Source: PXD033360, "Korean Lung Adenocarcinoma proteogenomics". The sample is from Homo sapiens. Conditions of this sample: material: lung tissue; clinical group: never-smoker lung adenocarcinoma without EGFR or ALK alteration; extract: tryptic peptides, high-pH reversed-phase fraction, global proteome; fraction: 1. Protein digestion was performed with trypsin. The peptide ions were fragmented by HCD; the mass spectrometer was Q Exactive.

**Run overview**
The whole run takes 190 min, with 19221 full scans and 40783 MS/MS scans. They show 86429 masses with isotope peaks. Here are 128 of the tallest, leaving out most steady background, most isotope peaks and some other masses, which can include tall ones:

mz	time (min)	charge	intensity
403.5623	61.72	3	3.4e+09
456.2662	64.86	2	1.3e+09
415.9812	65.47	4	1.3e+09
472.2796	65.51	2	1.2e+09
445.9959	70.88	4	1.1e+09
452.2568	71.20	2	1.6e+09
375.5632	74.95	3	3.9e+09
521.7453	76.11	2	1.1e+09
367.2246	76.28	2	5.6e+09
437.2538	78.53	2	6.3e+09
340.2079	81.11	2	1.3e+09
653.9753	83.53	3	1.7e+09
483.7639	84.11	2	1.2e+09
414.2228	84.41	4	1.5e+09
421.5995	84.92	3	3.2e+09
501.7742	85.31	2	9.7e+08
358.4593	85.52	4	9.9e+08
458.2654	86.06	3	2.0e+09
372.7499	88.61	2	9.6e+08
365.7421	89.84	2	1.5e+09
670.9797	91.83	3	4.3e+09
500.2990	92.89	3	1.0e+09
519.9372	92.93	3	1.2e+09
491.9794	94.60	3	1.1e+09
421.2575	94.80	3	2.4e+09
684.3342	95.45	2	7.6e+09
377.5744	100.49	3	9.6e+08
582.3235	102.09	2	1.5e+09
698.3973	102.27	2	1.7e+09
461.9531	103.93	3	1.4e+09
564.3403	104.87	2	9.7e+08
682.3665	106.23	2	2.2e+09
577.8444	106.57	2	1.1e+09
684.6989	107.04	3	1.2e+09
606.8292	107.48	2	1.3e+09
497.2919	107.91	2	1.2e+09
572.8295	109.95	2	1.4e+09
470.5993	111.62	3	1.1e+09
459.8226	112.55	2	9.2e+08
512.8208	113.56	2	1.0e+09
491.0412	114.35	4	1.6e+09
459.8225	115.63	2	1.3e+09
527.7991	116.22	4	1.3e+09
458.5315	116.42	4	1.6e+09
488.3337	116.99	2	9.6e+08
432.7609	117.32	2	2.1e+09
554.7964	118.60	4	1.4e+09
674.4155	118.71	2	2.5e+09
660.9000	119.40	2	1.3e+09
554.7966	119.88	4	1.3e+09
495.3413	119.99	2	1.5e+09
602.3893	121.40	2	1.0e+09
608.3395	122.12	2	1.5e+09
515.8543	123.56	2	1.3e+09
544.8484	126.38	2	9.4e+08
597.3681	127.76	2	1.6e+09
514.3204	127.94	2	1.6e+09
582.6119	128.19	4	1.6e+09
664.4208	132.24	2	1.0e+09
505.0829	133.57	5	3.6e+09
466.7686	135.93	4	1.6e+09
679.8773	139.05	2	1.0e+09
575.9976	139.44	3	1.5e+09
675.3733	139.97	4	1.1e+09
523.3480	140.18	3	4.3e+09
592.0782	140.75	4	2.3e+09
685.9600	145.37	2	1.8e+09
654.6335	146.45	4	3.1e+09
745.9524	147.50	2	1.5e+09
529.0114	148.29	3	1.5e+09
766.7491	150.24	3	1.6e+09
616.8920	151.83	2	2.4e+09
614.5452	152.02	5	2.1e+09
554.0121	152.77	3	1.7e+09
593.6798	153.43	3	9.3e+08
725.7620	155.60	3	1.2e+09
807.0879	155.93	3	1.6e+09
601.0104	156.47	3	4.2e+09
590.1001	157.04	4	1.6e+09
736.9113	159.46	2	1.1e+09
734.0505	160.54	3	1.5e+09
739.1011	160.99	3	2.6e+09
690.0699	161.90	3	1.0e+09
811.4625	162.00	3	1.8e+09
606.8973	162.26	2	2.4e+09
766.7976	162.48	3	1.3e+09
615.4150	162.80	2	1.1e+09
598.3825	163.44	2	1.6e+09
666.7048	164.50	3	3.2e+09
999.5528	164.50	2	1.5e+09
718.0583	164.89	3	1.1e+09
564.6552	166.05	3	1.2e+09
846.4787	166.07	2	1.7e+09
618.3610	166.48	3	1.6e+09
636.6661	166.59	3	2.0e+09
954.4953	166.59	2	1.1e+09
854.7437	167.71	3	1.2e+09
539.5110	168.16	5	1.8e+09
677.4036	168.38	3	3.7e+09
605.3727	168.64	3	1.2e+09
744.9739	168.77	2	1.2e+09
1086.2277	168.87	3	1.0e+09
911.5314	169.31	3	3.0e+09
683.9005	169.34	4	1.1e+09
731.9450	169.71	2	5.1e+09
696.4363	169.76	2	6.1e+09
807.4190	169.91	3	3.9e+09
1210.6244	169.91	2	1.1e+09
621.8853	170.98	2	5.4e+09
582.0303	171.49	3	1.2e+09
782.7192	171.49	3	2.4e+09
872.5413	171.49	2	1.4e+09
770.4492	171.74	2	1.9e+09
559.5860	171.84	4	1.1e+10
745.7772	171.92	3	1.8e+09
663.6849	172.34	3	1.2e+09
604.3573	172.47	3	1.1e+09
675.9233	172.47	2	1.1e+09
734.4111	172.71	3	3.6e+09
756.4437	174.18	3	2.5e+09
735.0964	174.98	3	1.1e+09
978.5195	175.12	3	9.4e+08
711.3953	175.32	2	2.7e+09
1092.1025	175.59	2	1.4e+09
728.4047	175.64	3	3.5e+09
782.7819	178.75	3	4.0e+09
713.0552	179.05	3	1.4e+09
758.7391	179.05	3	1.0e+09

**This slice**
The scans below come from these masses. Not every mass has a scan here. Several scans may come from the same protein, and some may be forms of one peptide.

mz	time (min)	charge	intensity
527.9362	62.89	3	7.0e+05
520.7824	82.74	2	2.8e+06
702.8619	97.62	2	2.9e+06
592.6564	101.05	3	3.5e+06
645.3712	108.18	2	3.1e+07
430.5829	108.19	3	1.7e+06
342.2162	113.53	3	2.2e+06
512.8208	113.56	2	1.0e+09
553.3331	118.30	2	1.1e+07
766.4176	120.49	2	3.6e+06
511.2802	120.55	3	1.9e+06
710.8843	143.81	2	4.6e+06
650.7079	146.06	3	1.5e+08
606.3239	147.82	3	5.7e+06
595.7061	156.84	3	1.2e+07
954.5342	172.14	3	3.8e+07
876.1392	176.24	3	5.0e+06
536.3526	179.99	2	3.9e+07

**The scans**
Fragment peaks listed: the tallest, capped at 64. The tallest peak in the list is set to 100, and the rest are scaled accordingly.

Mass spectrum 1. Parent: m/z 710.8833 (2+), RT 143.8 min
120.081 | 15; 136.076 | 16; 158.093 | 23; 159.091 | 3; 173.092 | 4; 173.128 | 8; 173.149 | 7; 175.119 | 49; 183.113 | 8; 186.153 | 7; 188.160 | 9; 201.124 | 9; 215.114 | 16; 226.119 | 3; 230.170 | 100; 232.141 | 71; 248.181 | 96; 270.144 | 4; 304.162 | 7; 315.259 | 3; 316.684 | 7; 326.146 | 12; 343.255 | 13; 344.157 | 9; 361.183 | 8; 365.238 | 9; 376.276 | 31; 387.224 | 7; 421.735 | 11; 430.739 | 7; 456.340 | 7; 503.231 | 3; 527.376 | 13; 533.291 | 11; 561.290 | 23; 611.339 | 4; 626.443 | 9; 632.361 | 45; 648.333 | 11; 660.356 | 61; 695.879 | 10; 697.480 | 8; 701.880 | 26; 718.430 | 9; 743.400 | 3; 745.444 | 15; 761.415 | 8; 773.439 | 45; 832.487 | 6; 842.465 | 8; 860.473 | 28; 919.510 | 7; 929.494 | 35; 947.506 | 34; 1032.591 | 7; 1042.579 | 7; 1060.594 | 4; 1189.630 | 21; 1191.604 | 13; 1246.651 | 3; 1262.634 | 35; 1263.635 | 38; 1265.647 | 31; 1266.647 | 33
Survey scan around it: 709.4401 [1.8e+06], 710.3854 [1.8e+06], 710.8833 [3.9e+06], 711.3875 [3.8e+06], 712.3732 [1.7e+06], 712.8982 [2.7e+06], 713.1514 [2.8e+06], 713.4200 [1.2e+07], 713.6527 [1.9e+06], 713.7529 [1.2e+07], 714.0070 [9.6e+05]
Possible sequences:
* [TMT6plex]-Q[Ammonia-loss]GYVLSSIEGR - 45%
Annotated peaks:
* 175.119 = y1
* 232.141 = y2
* 361.183 = y3
* 648.333 = y6
* 761.415 = y7
* 561.290 = b3
* 660.356 = b4
* 773.439 = b5
* 860.473 = b6
* 947.506 = b7
* 1060.594 = b8
* 1189.630 = b9
* 1246.651 = b10
* 158.093 = y1-NH3
* 215.114 = y2-NH3
* 344.157 = y3-NH3
* 743.400 = y7-H2O
* 842.465 = b6-H2O
* 929.494 = b7-H2O
* 1042.579 = b8-H2O
* 533.291 = a3
* 632.361 = a4
* 745.444 = a5
* 919.510 = a7
* 1032.591 = a8
* 701.880 = parent-H2O++
* 173.128 = int LS-CO
* 183.113 = int LS-H2O
* 201.124 = int LS
* 387.224 = int VLSS
* 136.076 = imm. Y
* 230.170 = whole tag

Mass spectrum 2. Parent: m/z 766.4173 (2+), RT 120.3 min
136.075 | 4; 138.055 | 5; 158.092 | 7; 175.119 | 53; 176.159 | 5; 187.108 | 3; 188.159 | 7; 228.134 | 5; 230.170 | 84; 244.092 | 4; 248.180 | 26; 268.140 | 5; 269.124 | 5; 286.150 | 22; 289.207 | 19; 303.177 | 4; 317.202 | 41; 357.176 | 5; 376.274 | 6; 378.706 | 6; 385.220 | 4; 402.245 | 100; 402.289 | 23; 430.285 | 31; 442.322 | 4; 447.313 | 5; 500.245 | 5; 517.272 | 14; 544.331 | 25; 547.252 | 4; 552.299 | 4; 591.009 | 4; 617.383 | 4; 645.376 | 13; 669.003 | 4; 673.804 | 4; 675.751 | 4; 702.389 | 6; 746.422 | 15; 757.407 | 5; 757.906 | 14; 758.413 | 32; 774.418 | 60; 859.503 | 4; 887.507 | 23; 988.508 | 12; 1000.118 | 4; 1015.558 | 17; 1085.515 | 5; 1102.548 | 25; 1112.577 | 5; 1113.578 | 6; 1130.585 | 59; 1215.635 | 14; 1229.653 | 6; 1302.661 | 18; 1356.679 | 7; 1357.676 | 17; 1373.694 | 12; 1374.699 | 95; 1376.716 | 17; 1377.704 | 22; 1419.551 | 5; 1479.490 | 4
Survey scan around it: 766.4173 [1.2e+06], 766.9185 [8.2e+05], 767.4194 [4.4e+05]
Possible sequences:
* [TMT6plex]-SINTELQDVQR - 99%
Annotated peaks:
* 175.119 = y1
* 303.177 = y2
* 402.245 = y3
* 517.272 = y4
* 758.413 = y6
* 988.508 = y8
* 1102.548 = y9
* 1215.635 = y10
* 317.202 = b1
* 430.285 = b2
* 544.331 = b3
* 645.376 = b4
* 774.418 = b5
* 887.507 = b6
* 1015.558 = b7
* 1130.585 = b8
* 1229.653 = b9
* 158.092 = y1-NH3
* 286.150 = y2-NH3
* 385.220 = y3-NH3
* 500.245 = y4-NH3
* 1085.515 = y9-NH3
* 1112.577 = b8-H2O
* 289.207 = a1
* 402.289 = a2
* 617.383 = a4
* 746.422 = a5
* 859.503 = a6
* 757.407 = parent-H2O++
* 757.906 = parent-NH3++
* 228.134 = int IN
* 244.092 = int QD
* 357.176 = int LQD
* 230.170 = whole tag
* 1113.578 = b8-H2O iso1

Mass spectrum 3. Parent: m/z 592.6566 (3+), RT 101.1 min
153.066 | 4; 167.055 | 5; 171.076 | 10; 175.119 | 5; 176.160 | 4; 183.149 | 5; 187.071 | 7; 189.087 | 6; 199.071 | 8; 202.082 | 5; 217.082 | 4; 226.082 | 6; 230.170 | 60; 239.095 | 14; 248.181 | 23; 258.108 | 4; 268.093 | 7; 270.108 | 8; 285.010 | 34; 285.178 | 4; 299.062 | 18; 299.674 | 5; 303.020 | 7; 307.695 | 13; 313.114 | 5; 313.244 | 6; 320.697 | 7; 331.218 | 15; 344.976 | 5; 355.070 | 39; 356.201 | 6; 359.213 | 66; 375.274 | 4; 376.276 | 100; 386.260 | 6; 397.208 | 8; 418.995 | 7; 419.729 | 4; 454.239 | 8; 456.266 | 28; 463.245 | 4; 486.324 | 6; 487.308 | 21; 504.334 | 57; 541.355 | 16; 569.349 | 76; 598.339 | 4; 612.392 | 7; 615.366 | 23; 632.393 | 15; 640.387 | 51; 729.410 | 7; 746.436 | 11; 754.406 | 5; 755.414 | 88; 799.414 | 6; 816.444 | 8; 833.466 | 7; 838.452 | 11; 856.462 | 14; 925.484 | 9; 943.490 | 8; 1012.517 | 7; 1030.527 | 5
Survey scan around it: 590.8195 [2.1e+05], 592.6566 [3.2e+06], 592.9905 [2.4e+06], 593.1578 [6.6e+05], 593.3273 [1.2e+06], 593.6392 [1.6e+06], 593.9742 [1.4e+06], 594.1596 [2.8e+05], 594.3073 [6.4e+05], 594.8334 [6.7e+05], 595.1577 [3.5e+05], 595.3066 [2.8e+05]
Possible sequences:
* [TMT6plex]-EPLADTSSNQQK[TMT6plex] - 99%
Annotated peaks:
* 376.276 = y1
* 504.334 = y2
* 632.393 = y3
* 746.436 = y4
* 833.466 = y5
* 359.213 = b1
* 456.266 = b2
* 569.349 = b3
* 640.387 = b4
* 755.414 = b5
* 856.462 = b6
* 943.490 = b7
* 1030.527 = b8
* 486.324 = y2-H2O
* 487.308 = y2-NH3
* 615.366 = y3-NH3
* 729.410 = y4-NH3
* 816.444 = y5-NH3
* 838.452 = b6-H2O
* 925.484 = b7-H2O
* 1012.517 = b8-H2O
* 331.218 = a1
* 541.355 = a3
* 612.392 = a4
* 171.076 = int TS-H2O
* 187.071 = int AD
* 189.087 = int TS
* 199.071 = int DT-H2O
* 202.082 = int SN
* 217.082 = int DT
* 397.208 = int PLAD
* 230.170 = whole tag

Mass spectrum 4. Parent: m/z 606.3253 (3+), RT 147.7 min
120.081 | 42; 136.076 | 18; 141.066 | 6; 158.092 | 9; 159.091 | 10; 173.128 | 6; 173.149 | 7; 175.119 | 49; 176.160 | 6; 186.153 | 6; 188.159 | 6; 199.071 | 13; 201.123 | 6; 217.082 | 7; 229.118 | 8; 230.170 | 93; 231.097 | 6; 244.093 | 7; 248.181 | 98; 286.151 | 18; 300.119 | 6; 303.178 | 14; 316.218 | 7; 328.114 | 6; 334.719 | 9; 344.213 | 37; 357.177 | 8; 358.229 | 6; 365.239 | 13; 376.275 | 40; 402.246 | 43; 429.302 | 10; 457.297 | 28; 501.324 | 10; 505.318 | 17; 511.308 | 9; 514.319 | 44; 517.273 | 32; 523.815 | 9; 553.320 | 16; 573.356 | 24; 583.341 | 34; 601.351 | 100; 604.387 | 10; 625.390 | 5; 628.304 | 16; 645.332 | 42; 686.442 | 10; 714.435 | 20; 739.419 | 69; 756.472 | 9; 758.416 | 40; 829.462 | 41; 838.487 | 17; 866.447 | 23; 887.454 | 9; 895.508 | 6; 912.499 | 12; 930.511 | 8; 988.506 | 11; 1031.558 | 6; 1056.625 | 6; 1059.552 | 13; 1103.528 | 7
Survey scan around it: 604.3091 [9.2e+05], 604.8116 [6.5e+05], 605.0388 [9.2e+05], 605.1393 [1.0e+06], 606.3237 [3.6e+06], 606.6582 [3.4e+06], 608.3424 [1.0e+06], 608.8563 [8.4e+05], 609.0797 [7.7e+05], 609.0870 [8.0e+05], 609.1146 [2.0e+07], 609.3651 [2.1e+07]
Relative to scan 2, this peptide measures about 285.13 Da heavier. Shared peaks include scan 2's y1, y2, y3, y4, y6 and y8. Shifted by that mass: scan 2's b3 to 829.462 (b6 here), b4 to 930.511 (b7 here), b5 to 1059.552 (b8 here).
Possible sequences:
* [TMT6plex]-NLGSIN[Deamidated]TELQDVQR - 99%
Annotated peaks:
* 175.119 = y1
* 303.178 = y2
* 402.246 = y3
* 517.273 = y4
* 645.332 = y5
* 758.416 = y6
* 887.454 = y7
* 988.506 = y8
* 1103.528 = y9
* 344.213 = b1
* 457.297 = b2
* 514.319 = b3
* 601.351 = b4
* 714.435 = b5
* 829.462 = b6
* 930.511 = b7
* 1059.552 = b8
* 158.092 = y1-NH3
* 286.151 = y2-NH3
* 628.304 = y5-NH3
* 583.341 = b4-H2O
* 912.499 = b7-H2O
* 316.218 = a1
* 429.302 = a2
* 573.356 = a4
* 686.442 = a5
* 1031.558 = a8
* 173.128 = int SI-CO
* 199.071 = int N[Deamidated]T-H2O
* 201.123 = int SI
* 217.082 = int N[Deamidated]T
* 229.118 = int IN[Deamidated]
* 231.097 = int TE
* 244.093 = int QD
* 357.177 = int LQD
* 230.170 = whole tag

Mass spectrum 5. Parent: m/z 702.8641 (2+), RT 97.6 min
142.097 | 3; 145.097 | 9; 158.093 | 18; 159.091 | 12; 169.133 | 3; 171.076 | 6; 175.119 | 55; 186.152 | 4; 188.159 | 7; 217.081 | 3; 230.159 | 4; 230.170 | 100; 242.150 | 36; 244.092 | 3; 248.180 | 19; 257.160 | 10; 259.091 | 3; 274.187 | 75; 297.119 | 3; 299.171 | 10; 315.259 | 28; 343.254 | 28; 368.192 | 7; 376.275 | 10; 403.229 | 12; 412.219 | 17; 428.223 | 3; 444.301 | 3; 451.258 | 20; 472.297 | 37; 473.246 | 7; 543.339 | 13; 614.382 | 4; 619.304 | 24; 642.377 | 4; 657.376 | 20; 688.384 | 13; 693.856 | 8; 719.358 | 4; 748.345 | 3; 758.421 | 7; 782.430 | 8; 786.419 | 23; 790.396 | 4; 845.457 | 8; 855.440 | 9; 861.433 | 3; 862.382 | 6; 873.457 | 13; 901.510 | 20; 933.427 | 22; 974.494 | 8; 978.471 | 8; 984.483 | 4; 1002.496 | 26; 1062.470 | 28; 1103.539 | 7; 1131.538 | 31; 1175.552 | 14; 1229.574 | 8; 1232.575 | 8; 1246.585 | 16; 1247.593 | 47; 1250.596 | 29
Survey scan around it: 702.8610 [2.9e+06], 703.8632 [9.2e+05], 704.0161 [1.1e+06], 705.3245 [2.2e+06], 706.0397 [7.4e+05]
Possible sequences:
* [TMT6plex]-IEANESEEVR - 99%
Annotated peaks:
* 175.119 = y1
* 274.187 = y2
* 403.229 = y3
* 619.304 = y5
* 748.345 = y6
* 862.382 = y7
* 933.427 = y8
* 1062.470 = y9
* 343.254 = b1
* 472.297 = b2
* 543.339 = b3
* 657.376 = b4
* 786.419 = b5
* 873.457 = b6
* 1002.496 = b7
* 1131.538 = b8
* 158.093 = y1-NH3
* 257.160 = y2-NH3
* 855.440 = b6-H2O
* 984.483 = b7-H2O
* 315.259 = a1
* 444.301 = a2
* 758.421 = a5
* 845.457 = a6
* 974.494 = a7
* 1103.539 = a8
* 693.856 = parent-H2O++
* 217.081 = int ES
* 244.092 = int NE
* 259.091 = int EE
* 230.170 = whole tag

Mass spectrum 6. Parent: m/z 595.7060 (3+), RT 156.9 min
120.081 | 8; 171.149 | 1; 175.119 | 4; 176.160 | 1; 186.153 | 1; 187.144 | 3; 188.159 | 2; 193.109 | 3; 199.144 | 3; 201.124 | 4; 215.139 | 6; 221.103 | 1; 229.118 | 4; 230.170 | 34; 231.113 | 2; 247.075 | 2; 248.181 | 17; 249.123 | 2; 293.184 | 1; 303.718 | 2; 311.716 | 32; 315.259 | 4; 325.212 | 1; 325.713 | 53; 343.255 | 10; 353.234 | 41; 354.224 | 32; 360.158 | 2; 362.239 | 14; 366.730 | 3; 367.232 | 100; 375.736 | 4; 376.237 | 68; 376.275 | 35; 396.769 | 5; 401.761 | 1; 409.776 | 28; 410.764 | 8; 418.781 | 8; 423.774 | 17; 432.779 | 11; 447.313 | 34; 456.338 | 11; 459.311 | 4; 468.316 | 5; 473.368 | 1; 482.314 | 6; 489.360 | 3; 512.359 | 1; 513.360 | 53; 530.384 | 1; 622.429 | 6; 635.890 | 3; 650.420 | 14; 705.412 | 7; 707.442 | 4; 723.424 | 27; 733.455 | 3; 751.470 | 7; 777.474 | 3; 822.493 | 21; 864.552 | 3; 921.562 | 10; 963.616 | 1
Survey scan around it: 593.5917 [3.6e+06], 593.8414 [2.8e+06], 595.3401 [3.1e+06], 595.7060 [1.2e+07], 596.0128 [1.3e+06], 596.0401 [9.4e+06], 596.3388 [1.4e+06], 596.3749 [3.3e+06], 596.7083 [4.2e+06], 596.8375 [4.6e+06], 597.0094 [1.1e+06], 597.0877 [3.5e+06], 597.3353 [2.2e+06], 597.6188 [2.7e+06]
Possible sequences:
* [TMT6plex]-LLGHTLVVEFAK[TMT6plex] - 99%
Annotated peaks:
* 376.275 = y1
* 447.313 = y2
* 723.424 = y4
* 822.493 = y5
* 921.562 = y6
* 343.255 = b1
* 456.338 = b2
* 513.360 = b3
* 650.420 = b4
* 325.713 = b4++
* 751.470 = b5
* 376.237 = b5++
* 864.552 = b6
* 432.779 = b6++
* 963.616 = b7
* 482.314 = b7++
* 705.412 = y4-H2O
* 733.455 = b5-H2O
* 367.232 = b5-H2O++
* 423.774 = b6-H2O++
* 315.259 = a1
* 622.429 = a4
* 171.149 = int VV-CO
* 187.144 = int TL-CO
* 199.144 = int VV
* 201.124 = int VE-CO
* 215.139 = int TL
* 229.118 = int VE
* 120.081 = imm. F
* 230.170 = whole tag

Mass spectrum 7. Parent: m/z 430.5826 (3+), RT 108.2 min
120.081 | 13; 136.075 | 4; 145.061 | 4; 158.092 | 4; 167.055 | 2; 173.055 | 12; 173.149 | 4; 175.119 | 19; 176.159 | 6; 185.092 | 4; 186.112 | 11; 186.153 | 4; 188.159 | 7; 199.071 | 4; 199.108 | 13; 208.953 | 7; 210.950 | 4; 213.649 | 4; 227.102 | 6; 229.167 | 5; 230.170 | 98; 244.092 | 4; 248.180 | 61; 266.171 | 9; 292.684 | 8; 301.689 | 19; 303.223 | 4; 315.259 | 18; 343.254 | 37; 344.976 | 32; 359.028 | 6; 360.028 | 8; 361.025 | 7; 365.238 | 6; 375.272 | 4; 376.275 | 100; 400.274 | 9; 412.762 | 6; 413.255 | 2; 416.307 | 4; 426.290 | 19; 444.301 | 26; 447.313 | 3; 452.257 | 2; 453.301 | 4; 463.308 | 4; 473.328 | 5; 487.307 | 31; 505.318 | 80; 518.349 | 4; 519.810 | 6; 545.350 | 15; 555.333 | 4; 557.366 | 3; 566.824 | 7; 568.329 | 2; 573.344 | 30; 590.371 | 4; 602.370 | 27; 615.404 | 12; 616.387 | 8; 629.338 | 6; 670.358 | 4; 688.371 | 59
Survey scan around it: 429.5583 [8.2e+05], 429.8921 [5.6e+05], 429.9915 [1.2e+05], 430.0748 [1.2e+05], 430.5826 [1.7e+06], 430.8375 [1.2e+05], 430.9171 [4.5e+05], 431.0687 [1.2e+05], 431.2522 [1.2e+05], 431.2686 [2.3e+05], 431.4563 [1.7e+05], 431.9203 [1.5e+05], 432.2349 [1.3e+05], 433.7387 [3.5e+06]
Possible sequences:
* [TMT6plex]-LTEDPEK[TMT6plex] - 98%
Annotated peaks:
* 376.275 = y1
* 505.318 = y2
* 602.370 = y3
* 301.689 = y3++
* 343.254 = b1
* 444.301 = b2
* 573.344 = b3
* 688.371 = b4
* 487.307 = y2-H2O
* 292.684 = y3-H2O++
* 426.290 = b2-H2O
* 555.333 = b3-H2O
* 670.358 = b4-H2O
* 315.259 = a1
* 416.307 = a2
* 545.350 = a3
* 199.108 = int PE-CO
* 227.102 = int PE
* 230.170 = whole tag

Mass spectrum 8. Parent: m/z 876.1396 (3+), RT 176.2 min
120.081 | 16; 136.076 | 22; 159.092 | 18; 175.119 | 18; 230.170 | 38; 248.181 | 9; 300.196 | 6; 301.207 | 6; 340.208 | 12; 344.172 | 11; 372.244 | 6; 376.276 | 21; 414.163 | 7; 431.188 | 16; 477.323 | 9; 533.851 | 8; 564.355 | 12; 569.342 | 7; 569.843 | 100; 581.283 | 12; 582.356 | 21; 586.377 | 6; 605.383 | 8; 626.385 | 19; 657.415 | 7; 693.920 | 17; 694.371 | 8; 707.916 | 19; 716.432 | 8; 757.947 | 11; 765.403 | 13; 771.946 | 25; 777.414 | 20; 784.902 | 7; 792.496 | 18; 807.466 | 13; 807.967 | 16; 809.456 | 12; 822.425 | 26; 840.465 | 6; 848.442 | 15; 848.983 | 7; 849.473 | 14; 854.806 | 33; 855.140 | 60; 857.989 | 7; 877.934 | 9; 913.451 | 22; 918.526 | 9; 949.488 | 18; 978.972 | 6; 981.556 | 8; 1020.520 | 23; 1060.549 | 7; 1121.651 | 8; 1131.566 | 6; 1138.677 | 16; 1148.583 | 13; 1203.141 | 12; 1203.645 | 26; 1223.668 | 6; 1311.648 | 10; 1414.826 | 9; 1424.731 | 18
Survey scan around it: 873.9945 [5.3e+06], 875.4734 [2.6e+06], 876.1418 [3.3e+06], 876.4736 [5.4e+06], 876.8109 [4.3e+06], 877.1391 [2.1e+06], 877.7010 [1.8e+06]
Possible sequences:
* [TMT6plex]-AAARPLLTDLYQATM[Oxidation]ALGYWR - 99%
Annotated peaks:
* 175.119 = y1
* 581.283 = y4
* 694.371 = y5
* 765.403 = y6
* 301.207 = b1
* 372.244 = b2
* 300.196 = b4++
* 1138.677 = b9
* 569.843 = b9++
* 626.385 = b10++
* 1414.826 = b11
* 707.916 = b11++
* 771.946 = b12++
* 807.466 = b13++
* 857.989 = b14++
* 344.172 = y2-NH3
* 848.442 = y7-CH4SO
* 949.488 = y8-CH4SO
* 1020.520 = y9-CH4SO
* 1148.583 = y10-CH4SO
* 1311.648 = y11-CH4SO
* 1424.731 = y12-CH4SO
* 582.356 = b4-NH3
* 340.208 = b5-NH3++
* 792.496 = b6-NH3
* 1121.651 = b9-NH3
* 848.983 = b14-H2O++
* 849.473 = b14-NH3++
* 854.806 = parent-CH4SO+++
* 136.076 = imm. Y
* 159.092 = imm. W
* 230.170 = whole tag
* 807.967 = b13++ iso1
* 855.140 = parent-CH4SO+++ iso1
Apparently also in the isolation window: [TMT6plex]-GVLSAFNFGTVPSNN/2 at m/z 876.96, with y4 431.188, b4 586.377, b5 657.415, b7 918.526, b10 1223.668

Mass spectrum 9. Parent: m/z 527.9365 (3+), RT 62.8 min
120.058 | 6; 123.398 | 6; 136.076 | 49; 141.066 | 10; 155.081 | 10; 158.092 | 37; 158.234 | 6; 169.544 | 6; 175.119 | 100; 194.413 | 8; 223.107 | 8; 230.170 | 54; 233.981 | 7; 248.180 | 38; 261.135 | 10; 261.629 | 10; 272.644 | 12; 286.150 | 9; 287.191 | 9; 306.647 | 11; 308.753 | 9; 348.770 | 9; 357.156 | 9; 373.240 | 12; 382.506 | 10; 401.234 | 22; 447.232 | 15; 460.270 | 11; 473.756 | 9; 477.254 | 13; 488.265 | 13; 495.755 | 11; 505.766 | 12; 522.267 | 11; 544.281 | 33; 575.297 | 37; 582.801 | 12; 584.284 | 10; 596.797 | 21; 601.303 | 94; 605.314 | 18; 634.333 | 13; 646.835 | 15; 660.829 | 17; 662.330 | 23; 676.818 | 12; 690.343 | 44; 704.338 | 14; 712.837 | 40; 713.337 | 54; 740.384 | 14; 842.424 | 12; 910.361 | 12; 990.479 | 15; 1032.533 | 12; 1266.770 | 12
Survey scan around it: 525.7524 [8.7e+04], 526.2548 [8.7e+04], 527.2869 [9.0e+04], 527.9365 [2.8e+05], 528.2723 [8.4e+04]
Possible sequences:
* [TMT6plex]-GNSSSYRGPGQSR - 99%
Annotated peaks:
* 175.119 = y1
* 447.232 = y4
* 544.281 = y5
* 272.644 = y5++
* 601.303 = y6
* 287.191 = b1
* 401.234 = b2
* 488.265 = b3
* 575.297 = b4
* 662.330 = b5
* 596.797 = b10++
* 660.829 = b11++
* 704.338 = b12++
* 158.092 = y1-NH3
* 584.284 = y6-NH3
* 740.384 = y7-NH3
* 990.479 = y9-NH3
* 373.240 = a2
* 460.270 = a3
* 634.333 = a5
* 155.081 = int GP
* 136.076 = imm. Y
* 230.170 = whole tag

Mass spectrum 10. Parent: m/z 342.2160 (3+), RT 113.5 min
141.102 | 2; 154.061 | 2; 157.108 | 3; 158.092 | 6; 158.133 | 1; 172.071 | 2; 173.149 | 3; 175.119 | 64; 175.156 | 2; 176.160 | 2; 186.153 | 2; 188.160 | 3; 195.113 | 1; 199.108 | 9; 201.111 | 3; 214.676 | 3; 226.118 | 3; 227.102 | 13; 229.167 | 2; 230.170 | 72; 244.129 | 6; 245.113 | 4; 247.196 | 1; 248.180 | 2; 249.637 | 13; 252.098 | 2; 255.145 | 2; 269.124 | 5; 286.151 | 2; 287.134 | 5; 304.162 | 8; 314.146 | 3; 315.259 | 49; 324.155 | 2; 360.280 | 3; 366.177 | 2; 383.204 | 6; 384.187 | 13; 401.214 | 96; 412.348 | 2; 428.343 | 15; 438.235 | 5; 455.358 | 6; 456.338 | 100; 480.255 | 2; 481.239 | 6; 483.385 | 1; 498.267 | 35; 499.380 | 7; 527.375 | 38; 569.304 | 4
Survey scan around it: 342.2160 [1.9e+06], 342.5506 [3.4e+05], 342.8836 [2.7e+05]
Possible sequences:
* [TMT6plex]-IIAPPER - 99%
Annotated peaks:
* 175.119 = y1
* 304.162 = y2
* 401.214 = y3
* 201.111 = y3++
* 498.267 = y4
* 249.637 = y4++
* 569.304 = y5
* 456.338 = b2
* 527.375 = b3
* 157.108 = y1-H2O
* 158.092 = y1-NH3
* 286.151 = y2-H2O
* 287.134 = y2-NH3
* 383.204 = y3-H2O
* 384.187 = y3-NH3
* 480.255 = y4-H2O
* 481.239 = y4-NH3
* 315.259 = a1
* 428.343 = a2
* 499.380 = a3
* 195.113 = int PP
* 199.108 = int PE-CO
* 227.102 = int PE
* 324.155 = int PPE
* 230.170 = whole tag

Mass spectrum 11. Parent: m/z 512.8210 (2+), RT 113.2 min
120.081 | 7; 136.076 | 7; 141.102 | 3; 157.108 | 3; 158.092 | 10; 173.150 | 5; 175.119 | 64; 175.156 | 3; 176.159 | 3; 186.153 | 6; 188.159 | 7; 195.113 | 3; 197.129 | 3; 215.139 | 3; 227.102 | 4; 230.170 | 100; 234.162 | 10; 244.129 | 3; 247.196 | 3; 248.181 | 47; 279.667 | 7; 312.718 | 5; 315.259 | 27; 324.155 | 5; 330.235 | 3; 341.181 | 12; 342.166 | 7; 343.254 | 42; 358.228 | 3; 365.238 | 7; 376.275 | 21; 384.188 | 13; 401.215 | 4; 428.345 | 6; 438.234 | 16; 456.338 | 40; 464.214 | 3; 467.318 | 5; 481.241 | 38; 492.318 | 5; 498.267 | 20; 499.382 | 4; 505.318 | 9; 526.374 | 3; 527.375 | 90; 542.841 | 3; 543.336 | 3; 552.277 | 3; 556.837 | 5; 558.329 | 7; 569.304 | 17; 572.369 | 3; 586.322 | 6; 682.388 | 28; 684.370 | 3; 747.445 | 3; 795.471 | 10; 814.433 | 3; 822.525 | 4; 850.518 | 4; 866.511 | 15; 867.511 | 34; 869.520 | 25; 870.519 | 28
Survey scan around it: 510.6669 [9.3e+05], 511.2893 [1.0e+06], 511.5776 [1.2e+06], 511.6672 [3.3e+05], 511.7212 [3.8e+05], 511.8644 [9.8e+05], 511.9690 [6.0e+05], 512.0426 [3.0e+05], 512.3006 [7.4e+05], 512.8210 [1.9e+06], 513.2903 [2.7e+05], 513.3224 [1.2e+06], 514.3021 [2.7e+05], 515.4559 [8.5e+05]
The same neutral mass as scan 10, at another charge and at about the same time. The peaks in common include that scan's b2, b3, y1, y3, y4 and y5.
Possible sequences:
* [TMT6plex]-IIAPPER - 99%
Annotated peaks:
* 175.119 = y1
* 401.215 = y3
* 498.267 = y4
* 569.304 = y5
* 682.388 = y6
* 343.254 = b1
* 456.338 = b2
* 527.375 = b3
* 850.518 = b6
* 157.108 = y1-H2O
* 158.092 = y1-NH3
* 384.188 = y3-NH3
* 481.241 = y4-NH3
* 552.277 = y5-NH3
* 315.259 = a1
* 428.345 = a2
* 499.382 = a3
* 822.525 = a6
* 195.113 = int PP
* 227.102 = int PE
* 324.155 = int PPE
* 230.170 = whole tag

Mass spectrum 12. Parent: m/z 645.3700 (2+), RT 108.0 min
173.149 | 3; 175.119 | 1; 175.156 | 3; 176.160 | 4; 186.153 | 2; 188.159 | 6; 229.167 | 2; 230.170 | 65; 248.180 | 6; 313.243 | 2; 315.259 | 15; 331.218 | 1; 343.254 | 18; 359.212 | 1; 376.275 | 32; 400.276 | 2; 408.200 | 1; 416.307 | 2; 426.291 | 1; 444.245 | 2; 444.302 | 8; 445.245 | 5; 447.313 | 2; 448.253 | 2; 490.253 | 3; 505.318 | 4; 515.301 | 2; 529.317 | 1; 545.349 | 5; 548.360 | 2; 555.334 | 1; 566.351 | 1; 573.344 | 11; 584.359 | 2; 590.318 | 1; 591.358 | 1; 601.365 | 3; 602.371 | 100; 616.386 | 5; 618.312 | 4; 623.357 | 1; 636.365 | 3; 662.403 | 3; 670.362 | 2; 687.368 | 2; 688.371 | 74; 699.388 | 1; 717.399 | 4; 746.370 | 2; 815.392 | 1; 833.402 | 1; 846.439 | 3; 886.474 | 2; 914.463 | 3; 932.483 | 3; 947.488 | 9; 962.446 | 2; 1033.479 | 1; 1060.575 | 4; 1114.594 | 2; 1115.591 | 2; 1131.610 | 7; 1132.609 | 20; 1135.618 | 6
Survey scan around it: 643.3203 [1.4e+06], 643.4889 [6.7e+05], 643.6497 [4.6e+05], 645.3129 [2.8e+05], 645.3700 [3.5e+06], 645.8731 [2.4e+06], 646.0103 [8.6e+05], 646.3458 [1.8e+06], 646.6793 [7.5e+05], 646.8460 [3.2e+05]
The same neutral mass as scan 7, at another charge and at about the same time. Recurring here: scan 7's b1, b2, b3, b4, y1, y2 and y3.
Possible sequences:
* [TMT6plex]-LTEDPEK[TMT6plex] - 99%
Annotated peaks:
* 376.275 = y1
* 505.318 = y2
* 602.371 = y3
* 717.399 = y4
* 846.439 = y5
* 947.488 = y6
* 343.254 = b1
* 444.302 = b2
* 573.344 = b3
* 688.371 = b4
* 914.463 = b6
* 584.359 = y3-H2O
* 699.388 = y4-H2O
* 426.291 = b2-H2O
* 555.334 = b3-H2O
* 670.362 = b4-H2O
* 315.259 = a1
* 416.307 = a2
* 545.349 = a3
* 886.474 = a6
* 636.365 = parent-H2O++
* 230.170 = whole tag

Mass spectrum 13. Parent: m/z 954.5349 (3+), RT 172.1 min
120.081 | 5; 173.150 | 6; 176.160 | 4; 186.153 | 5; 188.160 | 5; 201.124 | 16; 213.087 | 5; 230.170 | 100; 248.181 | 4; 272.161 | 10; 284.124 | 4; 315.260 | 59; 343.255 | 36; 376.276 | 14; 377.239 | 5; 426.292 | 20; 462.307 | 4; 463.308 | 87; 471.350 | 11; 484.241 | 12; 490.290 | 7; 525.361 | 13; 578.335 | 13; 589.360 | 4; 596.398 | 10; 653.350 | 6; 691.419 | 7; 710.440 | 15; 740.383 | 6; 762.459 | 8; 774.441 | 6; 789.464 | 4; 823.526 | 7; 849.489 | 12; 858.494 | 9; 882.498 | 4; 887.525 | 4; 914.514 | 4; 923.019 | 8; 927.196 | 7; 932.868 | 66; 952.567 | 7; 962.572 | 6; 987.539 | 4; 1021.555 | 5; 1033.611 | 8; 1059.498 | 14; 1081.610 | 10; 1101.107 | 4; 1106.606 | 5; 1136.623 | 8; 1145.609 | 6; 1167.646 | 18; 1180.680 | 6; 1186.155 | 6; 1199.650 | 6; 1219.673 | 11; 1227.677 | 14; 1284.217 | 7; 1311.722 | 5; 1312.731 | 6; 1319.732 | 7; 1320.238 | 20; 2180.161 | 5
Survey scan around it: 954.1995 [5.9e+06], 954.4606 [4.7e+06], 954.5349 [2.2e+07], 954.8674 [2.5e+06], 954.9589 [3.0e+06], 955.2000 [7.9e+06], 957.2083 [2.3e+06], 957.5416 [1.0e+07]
Possible sequences:
* [TMT6plex]-IM[Oxidation]VANIEEVLQRGEALSALDSK[TMT6plex] isolated at M+1 - 99%
Annotated peaks:
* 376.276 = y1
* 463.308 = y2
* 578.335 = y3
* 691.419 = y4
* 762.459 = y5
* 849.489 = y6
* 962.572 = y7
* 1033.611 = y8
* 1219.673 = y10
* 858.494 = y14++
* 923.019 = y15++
* 987.539 = y16++
* 1101.107 = y18++
* 1136.623 = y19++
* 1186.155 = y20++
* 343.255 = b1
* 490.290 = b2
* 589.360 = b3
* 774.441 = b5
* 887.525 = b6
* 1145.609 = b8
* 1199.650 = b20++
* 426.292 = b2-CH4SO
* 525.361 = b3-CH4SO
* 596.398 = b4-CH4SO
* 710.440 = b5-CH4SO
* 823.526 = b6-CH4SO
* 952.567 = b7-CH4SO
* 1081.610 = b8-CH4SO
* 1180.680 = b9-CH4SO
* 315.260 = a1
* 932.868 = parent-CH4SO+++
* 201.124 = int LS
* 272.161 = int ALS
* 230.170 = whole tag

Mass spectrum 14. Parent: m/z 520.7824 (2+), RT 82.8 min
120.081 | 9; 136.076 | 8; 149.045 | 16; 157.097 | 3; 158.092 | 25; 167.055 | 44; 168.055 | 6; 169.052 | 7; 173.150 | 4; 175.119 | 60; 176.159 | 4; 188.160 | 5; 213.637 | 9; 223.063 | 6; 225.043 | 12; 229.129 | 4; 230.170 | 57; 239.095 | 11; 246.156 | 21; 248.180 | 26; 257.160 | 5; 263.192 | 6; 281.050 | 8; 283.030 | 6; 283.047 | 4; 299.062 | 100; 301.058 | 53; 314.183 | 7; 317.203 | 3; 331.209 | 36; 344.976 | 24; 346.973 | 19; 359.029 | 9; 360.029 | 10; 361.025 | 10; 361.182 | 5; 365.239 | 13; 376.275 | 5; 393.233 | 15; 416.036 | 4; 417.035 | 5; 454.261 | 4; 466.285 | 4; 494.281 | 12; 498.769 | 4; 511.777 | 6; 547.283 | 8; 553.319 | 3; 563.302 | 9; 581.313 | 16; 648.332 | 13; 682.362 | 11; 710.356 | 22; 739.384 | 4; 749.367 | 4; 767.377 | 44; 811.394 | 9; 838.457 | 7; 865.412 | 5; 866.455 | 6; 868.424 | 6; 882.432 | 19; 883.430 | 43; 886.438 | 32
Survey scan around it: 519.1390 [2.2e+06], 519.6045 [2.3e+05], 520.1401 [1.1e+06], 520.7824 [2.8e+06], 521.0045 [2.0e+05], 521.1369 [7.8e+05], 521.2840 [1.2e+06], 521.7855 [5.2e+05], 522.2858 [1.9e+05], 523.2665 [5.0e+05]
Possible sequences:
* [TMT6plex]-YTSEGVR - 99%
Annotated peaks:
* 175.119 = y1
* 331.209 = y3
* 547.283 = y5
* 648.332 = y6
* 393.233 = b1
* 494.281 = b2
* 581.313 = b3
* 710.356 = b4
* 767.377 = b5
* 158.092 = y1-NH3
* 257.160 = y2-NH3
* 314.183 = y3-NH3
* 563.302 = b3-H2O
* 749.367 = b5-H2O
* 365.239 = a1
* 466.285 = a2
* 553.319 = a3
* 682.362 = a4
* 739.384 = a5
* 511.777 = parent-H2O++
* 136.076 = imm. Y
* 230.170 = whole tag

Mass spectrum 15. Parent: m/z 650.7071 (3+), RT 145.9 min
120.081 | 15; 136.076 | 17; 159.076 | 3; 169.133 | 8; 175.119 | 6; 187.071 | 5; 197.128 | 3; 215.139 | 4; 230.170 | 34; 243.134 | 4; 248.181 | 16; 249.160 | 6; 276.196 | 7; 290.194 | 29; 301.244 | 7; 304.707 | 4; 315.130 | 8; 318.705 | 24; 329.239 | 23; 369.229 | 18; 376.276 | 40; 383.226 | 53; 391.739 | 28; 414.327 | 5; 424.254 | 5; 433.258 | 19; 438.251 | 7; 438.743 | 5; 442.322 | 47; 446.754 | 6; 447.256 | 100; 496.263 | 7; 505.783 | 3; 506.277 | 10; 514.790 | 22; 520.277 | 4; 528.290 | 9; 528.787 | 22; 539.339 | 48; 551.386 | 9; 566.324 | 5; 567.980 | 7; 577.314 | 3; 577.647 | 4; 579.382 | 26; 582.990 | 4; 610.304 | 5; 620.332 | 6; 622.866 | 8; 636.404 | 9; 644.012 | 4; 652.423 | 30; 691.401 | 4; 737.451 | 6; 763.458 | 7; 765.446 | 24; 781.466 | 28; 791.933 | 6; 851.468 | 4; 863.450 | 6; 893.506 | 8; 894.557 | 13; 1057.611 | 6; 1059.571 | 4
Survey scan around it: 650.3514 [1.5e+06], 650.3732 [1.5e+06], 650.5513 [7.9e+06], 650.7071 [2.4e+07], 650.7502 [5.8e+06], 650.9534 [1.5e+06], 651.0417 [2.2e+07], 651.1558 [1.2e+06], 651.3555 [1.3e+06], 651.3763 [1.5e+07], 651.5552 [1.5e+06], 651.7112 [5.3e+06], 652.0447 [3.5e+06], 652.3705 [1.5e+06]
Possible sequences:
* [TMT6plex]-VLHGEQYLELYK[TMT6plex] - 99%
Annotated peaks:
* 376.276 = y1
* 539.339 = y2
* 652.423 = y3
* 781.466 = y4
* 894.557 = y5
* 1057.611 = y6
* 329.239 = b1
* 442.322 = b2
* 579.382 = b3
* 290.194 = b3++
* 636.404 = b4
* 318.705 = b4++
* 765.446 = b5
* 383.226 = b5++
* 893.506 = b6
* 447.256 = b6++
* 528.787 = b7++
* 763.458 = y4-H2O
* 438.251 = b6-H2O++
* 438.743 = b6-NH3++
* 520.277 = b7-NH3++
* 301.244 = a1
* 414.327 = a2
* 551.386 = a3
* 737.451 = a5
* 159.076 = int GE-CO
* 187.071 = int GE
* 215.139 = int LE-CO
* 243.134 = int LE
* 315.130 = int GEQ
* 136.076 = imm. Y
* 230.170 = whole tag

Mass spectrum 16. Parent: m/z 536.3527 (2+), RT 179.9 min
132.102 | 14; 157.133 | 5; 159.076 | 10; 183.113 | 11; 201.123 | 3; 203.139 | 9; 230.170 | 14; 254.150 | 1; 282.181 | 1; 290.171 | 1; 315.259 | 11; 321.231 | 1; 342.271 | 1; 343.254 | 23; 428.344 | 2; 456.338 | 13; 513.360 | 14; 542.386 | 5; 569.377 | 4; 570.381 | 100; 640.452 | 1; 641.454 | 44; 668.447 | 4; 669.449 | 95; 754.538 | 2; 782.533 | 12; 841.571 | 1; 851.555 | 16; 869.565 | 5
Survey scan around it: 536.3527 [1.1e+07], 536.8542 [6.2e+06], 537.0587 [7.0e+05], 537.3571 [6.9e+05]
Possible sequences:
* [TMT6plex]-ILGGVISAI - 99%
Annotated peaks:
* 132.102 = y1
* 203.139 = y2
* 290.171 = y3
* 343.254 = b1
* 456.338 = b2
* 513.360 = b3
* 570.381 = b4
* 669.449 = b5
* 782.533 = b6
* 869.565 = b7
* 851.555 = b7-H2O
* 315.259 = a1
* 428.344 = a2
* 542.386 = a4
* 641.454 = a5
* 754.538 = a6
* 841.571 = a7
* 159.076 = int SA
* 183.113 = int IS-H2O
* 201.123 = int IS
* 230.170 = whole tag

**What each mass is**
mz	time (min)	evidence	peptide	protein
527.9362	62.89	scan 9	[TMT6plex]-GNSSSYRGPGQSR	YLPM1
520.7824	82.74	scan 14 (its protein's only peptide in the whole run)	[TMT6plex]-YTSEGVR	WWP2 (rests on one peptide)
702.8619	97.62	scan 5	[TMT6plex]-IEANESEEVR	CAPNS1
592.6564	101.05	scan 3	[TMT6plex]-EPLADTSSNQQK[TMT6plex]	YLPM1
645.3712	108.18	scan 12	[TMT6plex]-LTEDPEK[TMT6plex]	NAPRT
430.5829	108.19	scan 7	[TMT6plex]-LTEDPEK[TMT6plex]	NAPRT
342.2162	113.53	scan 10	[TMT6plex]-IIAPPER	ACTG1 (or a close relative)
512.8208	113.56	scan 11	[TMT6plex]-IIAPPER	ACTG1 (or a close relative)
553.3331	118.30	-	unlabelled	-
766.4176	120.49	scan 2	[TMT6plex]-SINTELQDVQR	SEC22B
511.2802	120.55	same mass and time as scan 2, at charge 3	[TMT6plex]-SINTELQDVQR	SEC22B
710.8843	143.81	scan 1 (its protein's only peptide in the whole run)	[TMT6plex]-Q[Ammonia-loss]GYVLSSIEGR (only a guess)	BUB3, if the peptide is right (rests on one peptide)
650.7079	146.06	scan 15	[TMT6plex]-VLHGEQYLELYK[TMT6plex]	HSD17B4
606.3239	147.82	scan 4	[TMT6plex]-NLGSIN[Deamidated]TELQDVQR	SEC22B
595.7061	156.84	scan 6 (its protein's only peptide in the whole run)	[TMT6plex]-LLGHTLVVEFAK[TMT6plex]	RNPC3 (rests on one peptide)
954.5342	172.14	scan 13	[TMT6plex]-IM[Oxidation]VANIEEVLQRGEALSALDSK[TMT6plex] isolated at M+1	SEC22B
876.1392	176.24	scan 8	[TMT6plex]-AAARPLLTDLYQATM[Oxidation]ALGYWR	NAPRT
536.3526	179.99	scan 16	[TMT6plex]-ILGGVISAI	CAPNS1

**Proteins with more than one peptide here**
- Scans 2, 4 and 13: 3 peptides of Vesicle-trafficking protein SEC22b (SEC22B, O75396). These scans cover residues 134-169 of its 215 residues.
- Scans 3 and 9: 2 peptides of YLP motif-containing protein 1 (YLPM1, P49750). These scans cover residues 864-875 and 1015-1027 of its 2146 residues.
- Scans 5 and 16: 2 peptides of Calpain small subunit 1 (CAPNS1, P04632). These scans cover residues 61-69 and 90-99 of its 268 residues.
- Scans 7, 8 and 12: 2 peptides of Nicotinate phosphoribosyltransferase (NAPRT, Q6XQN6). These scans cover residues 11-31 and 408-414 of its 538 residues.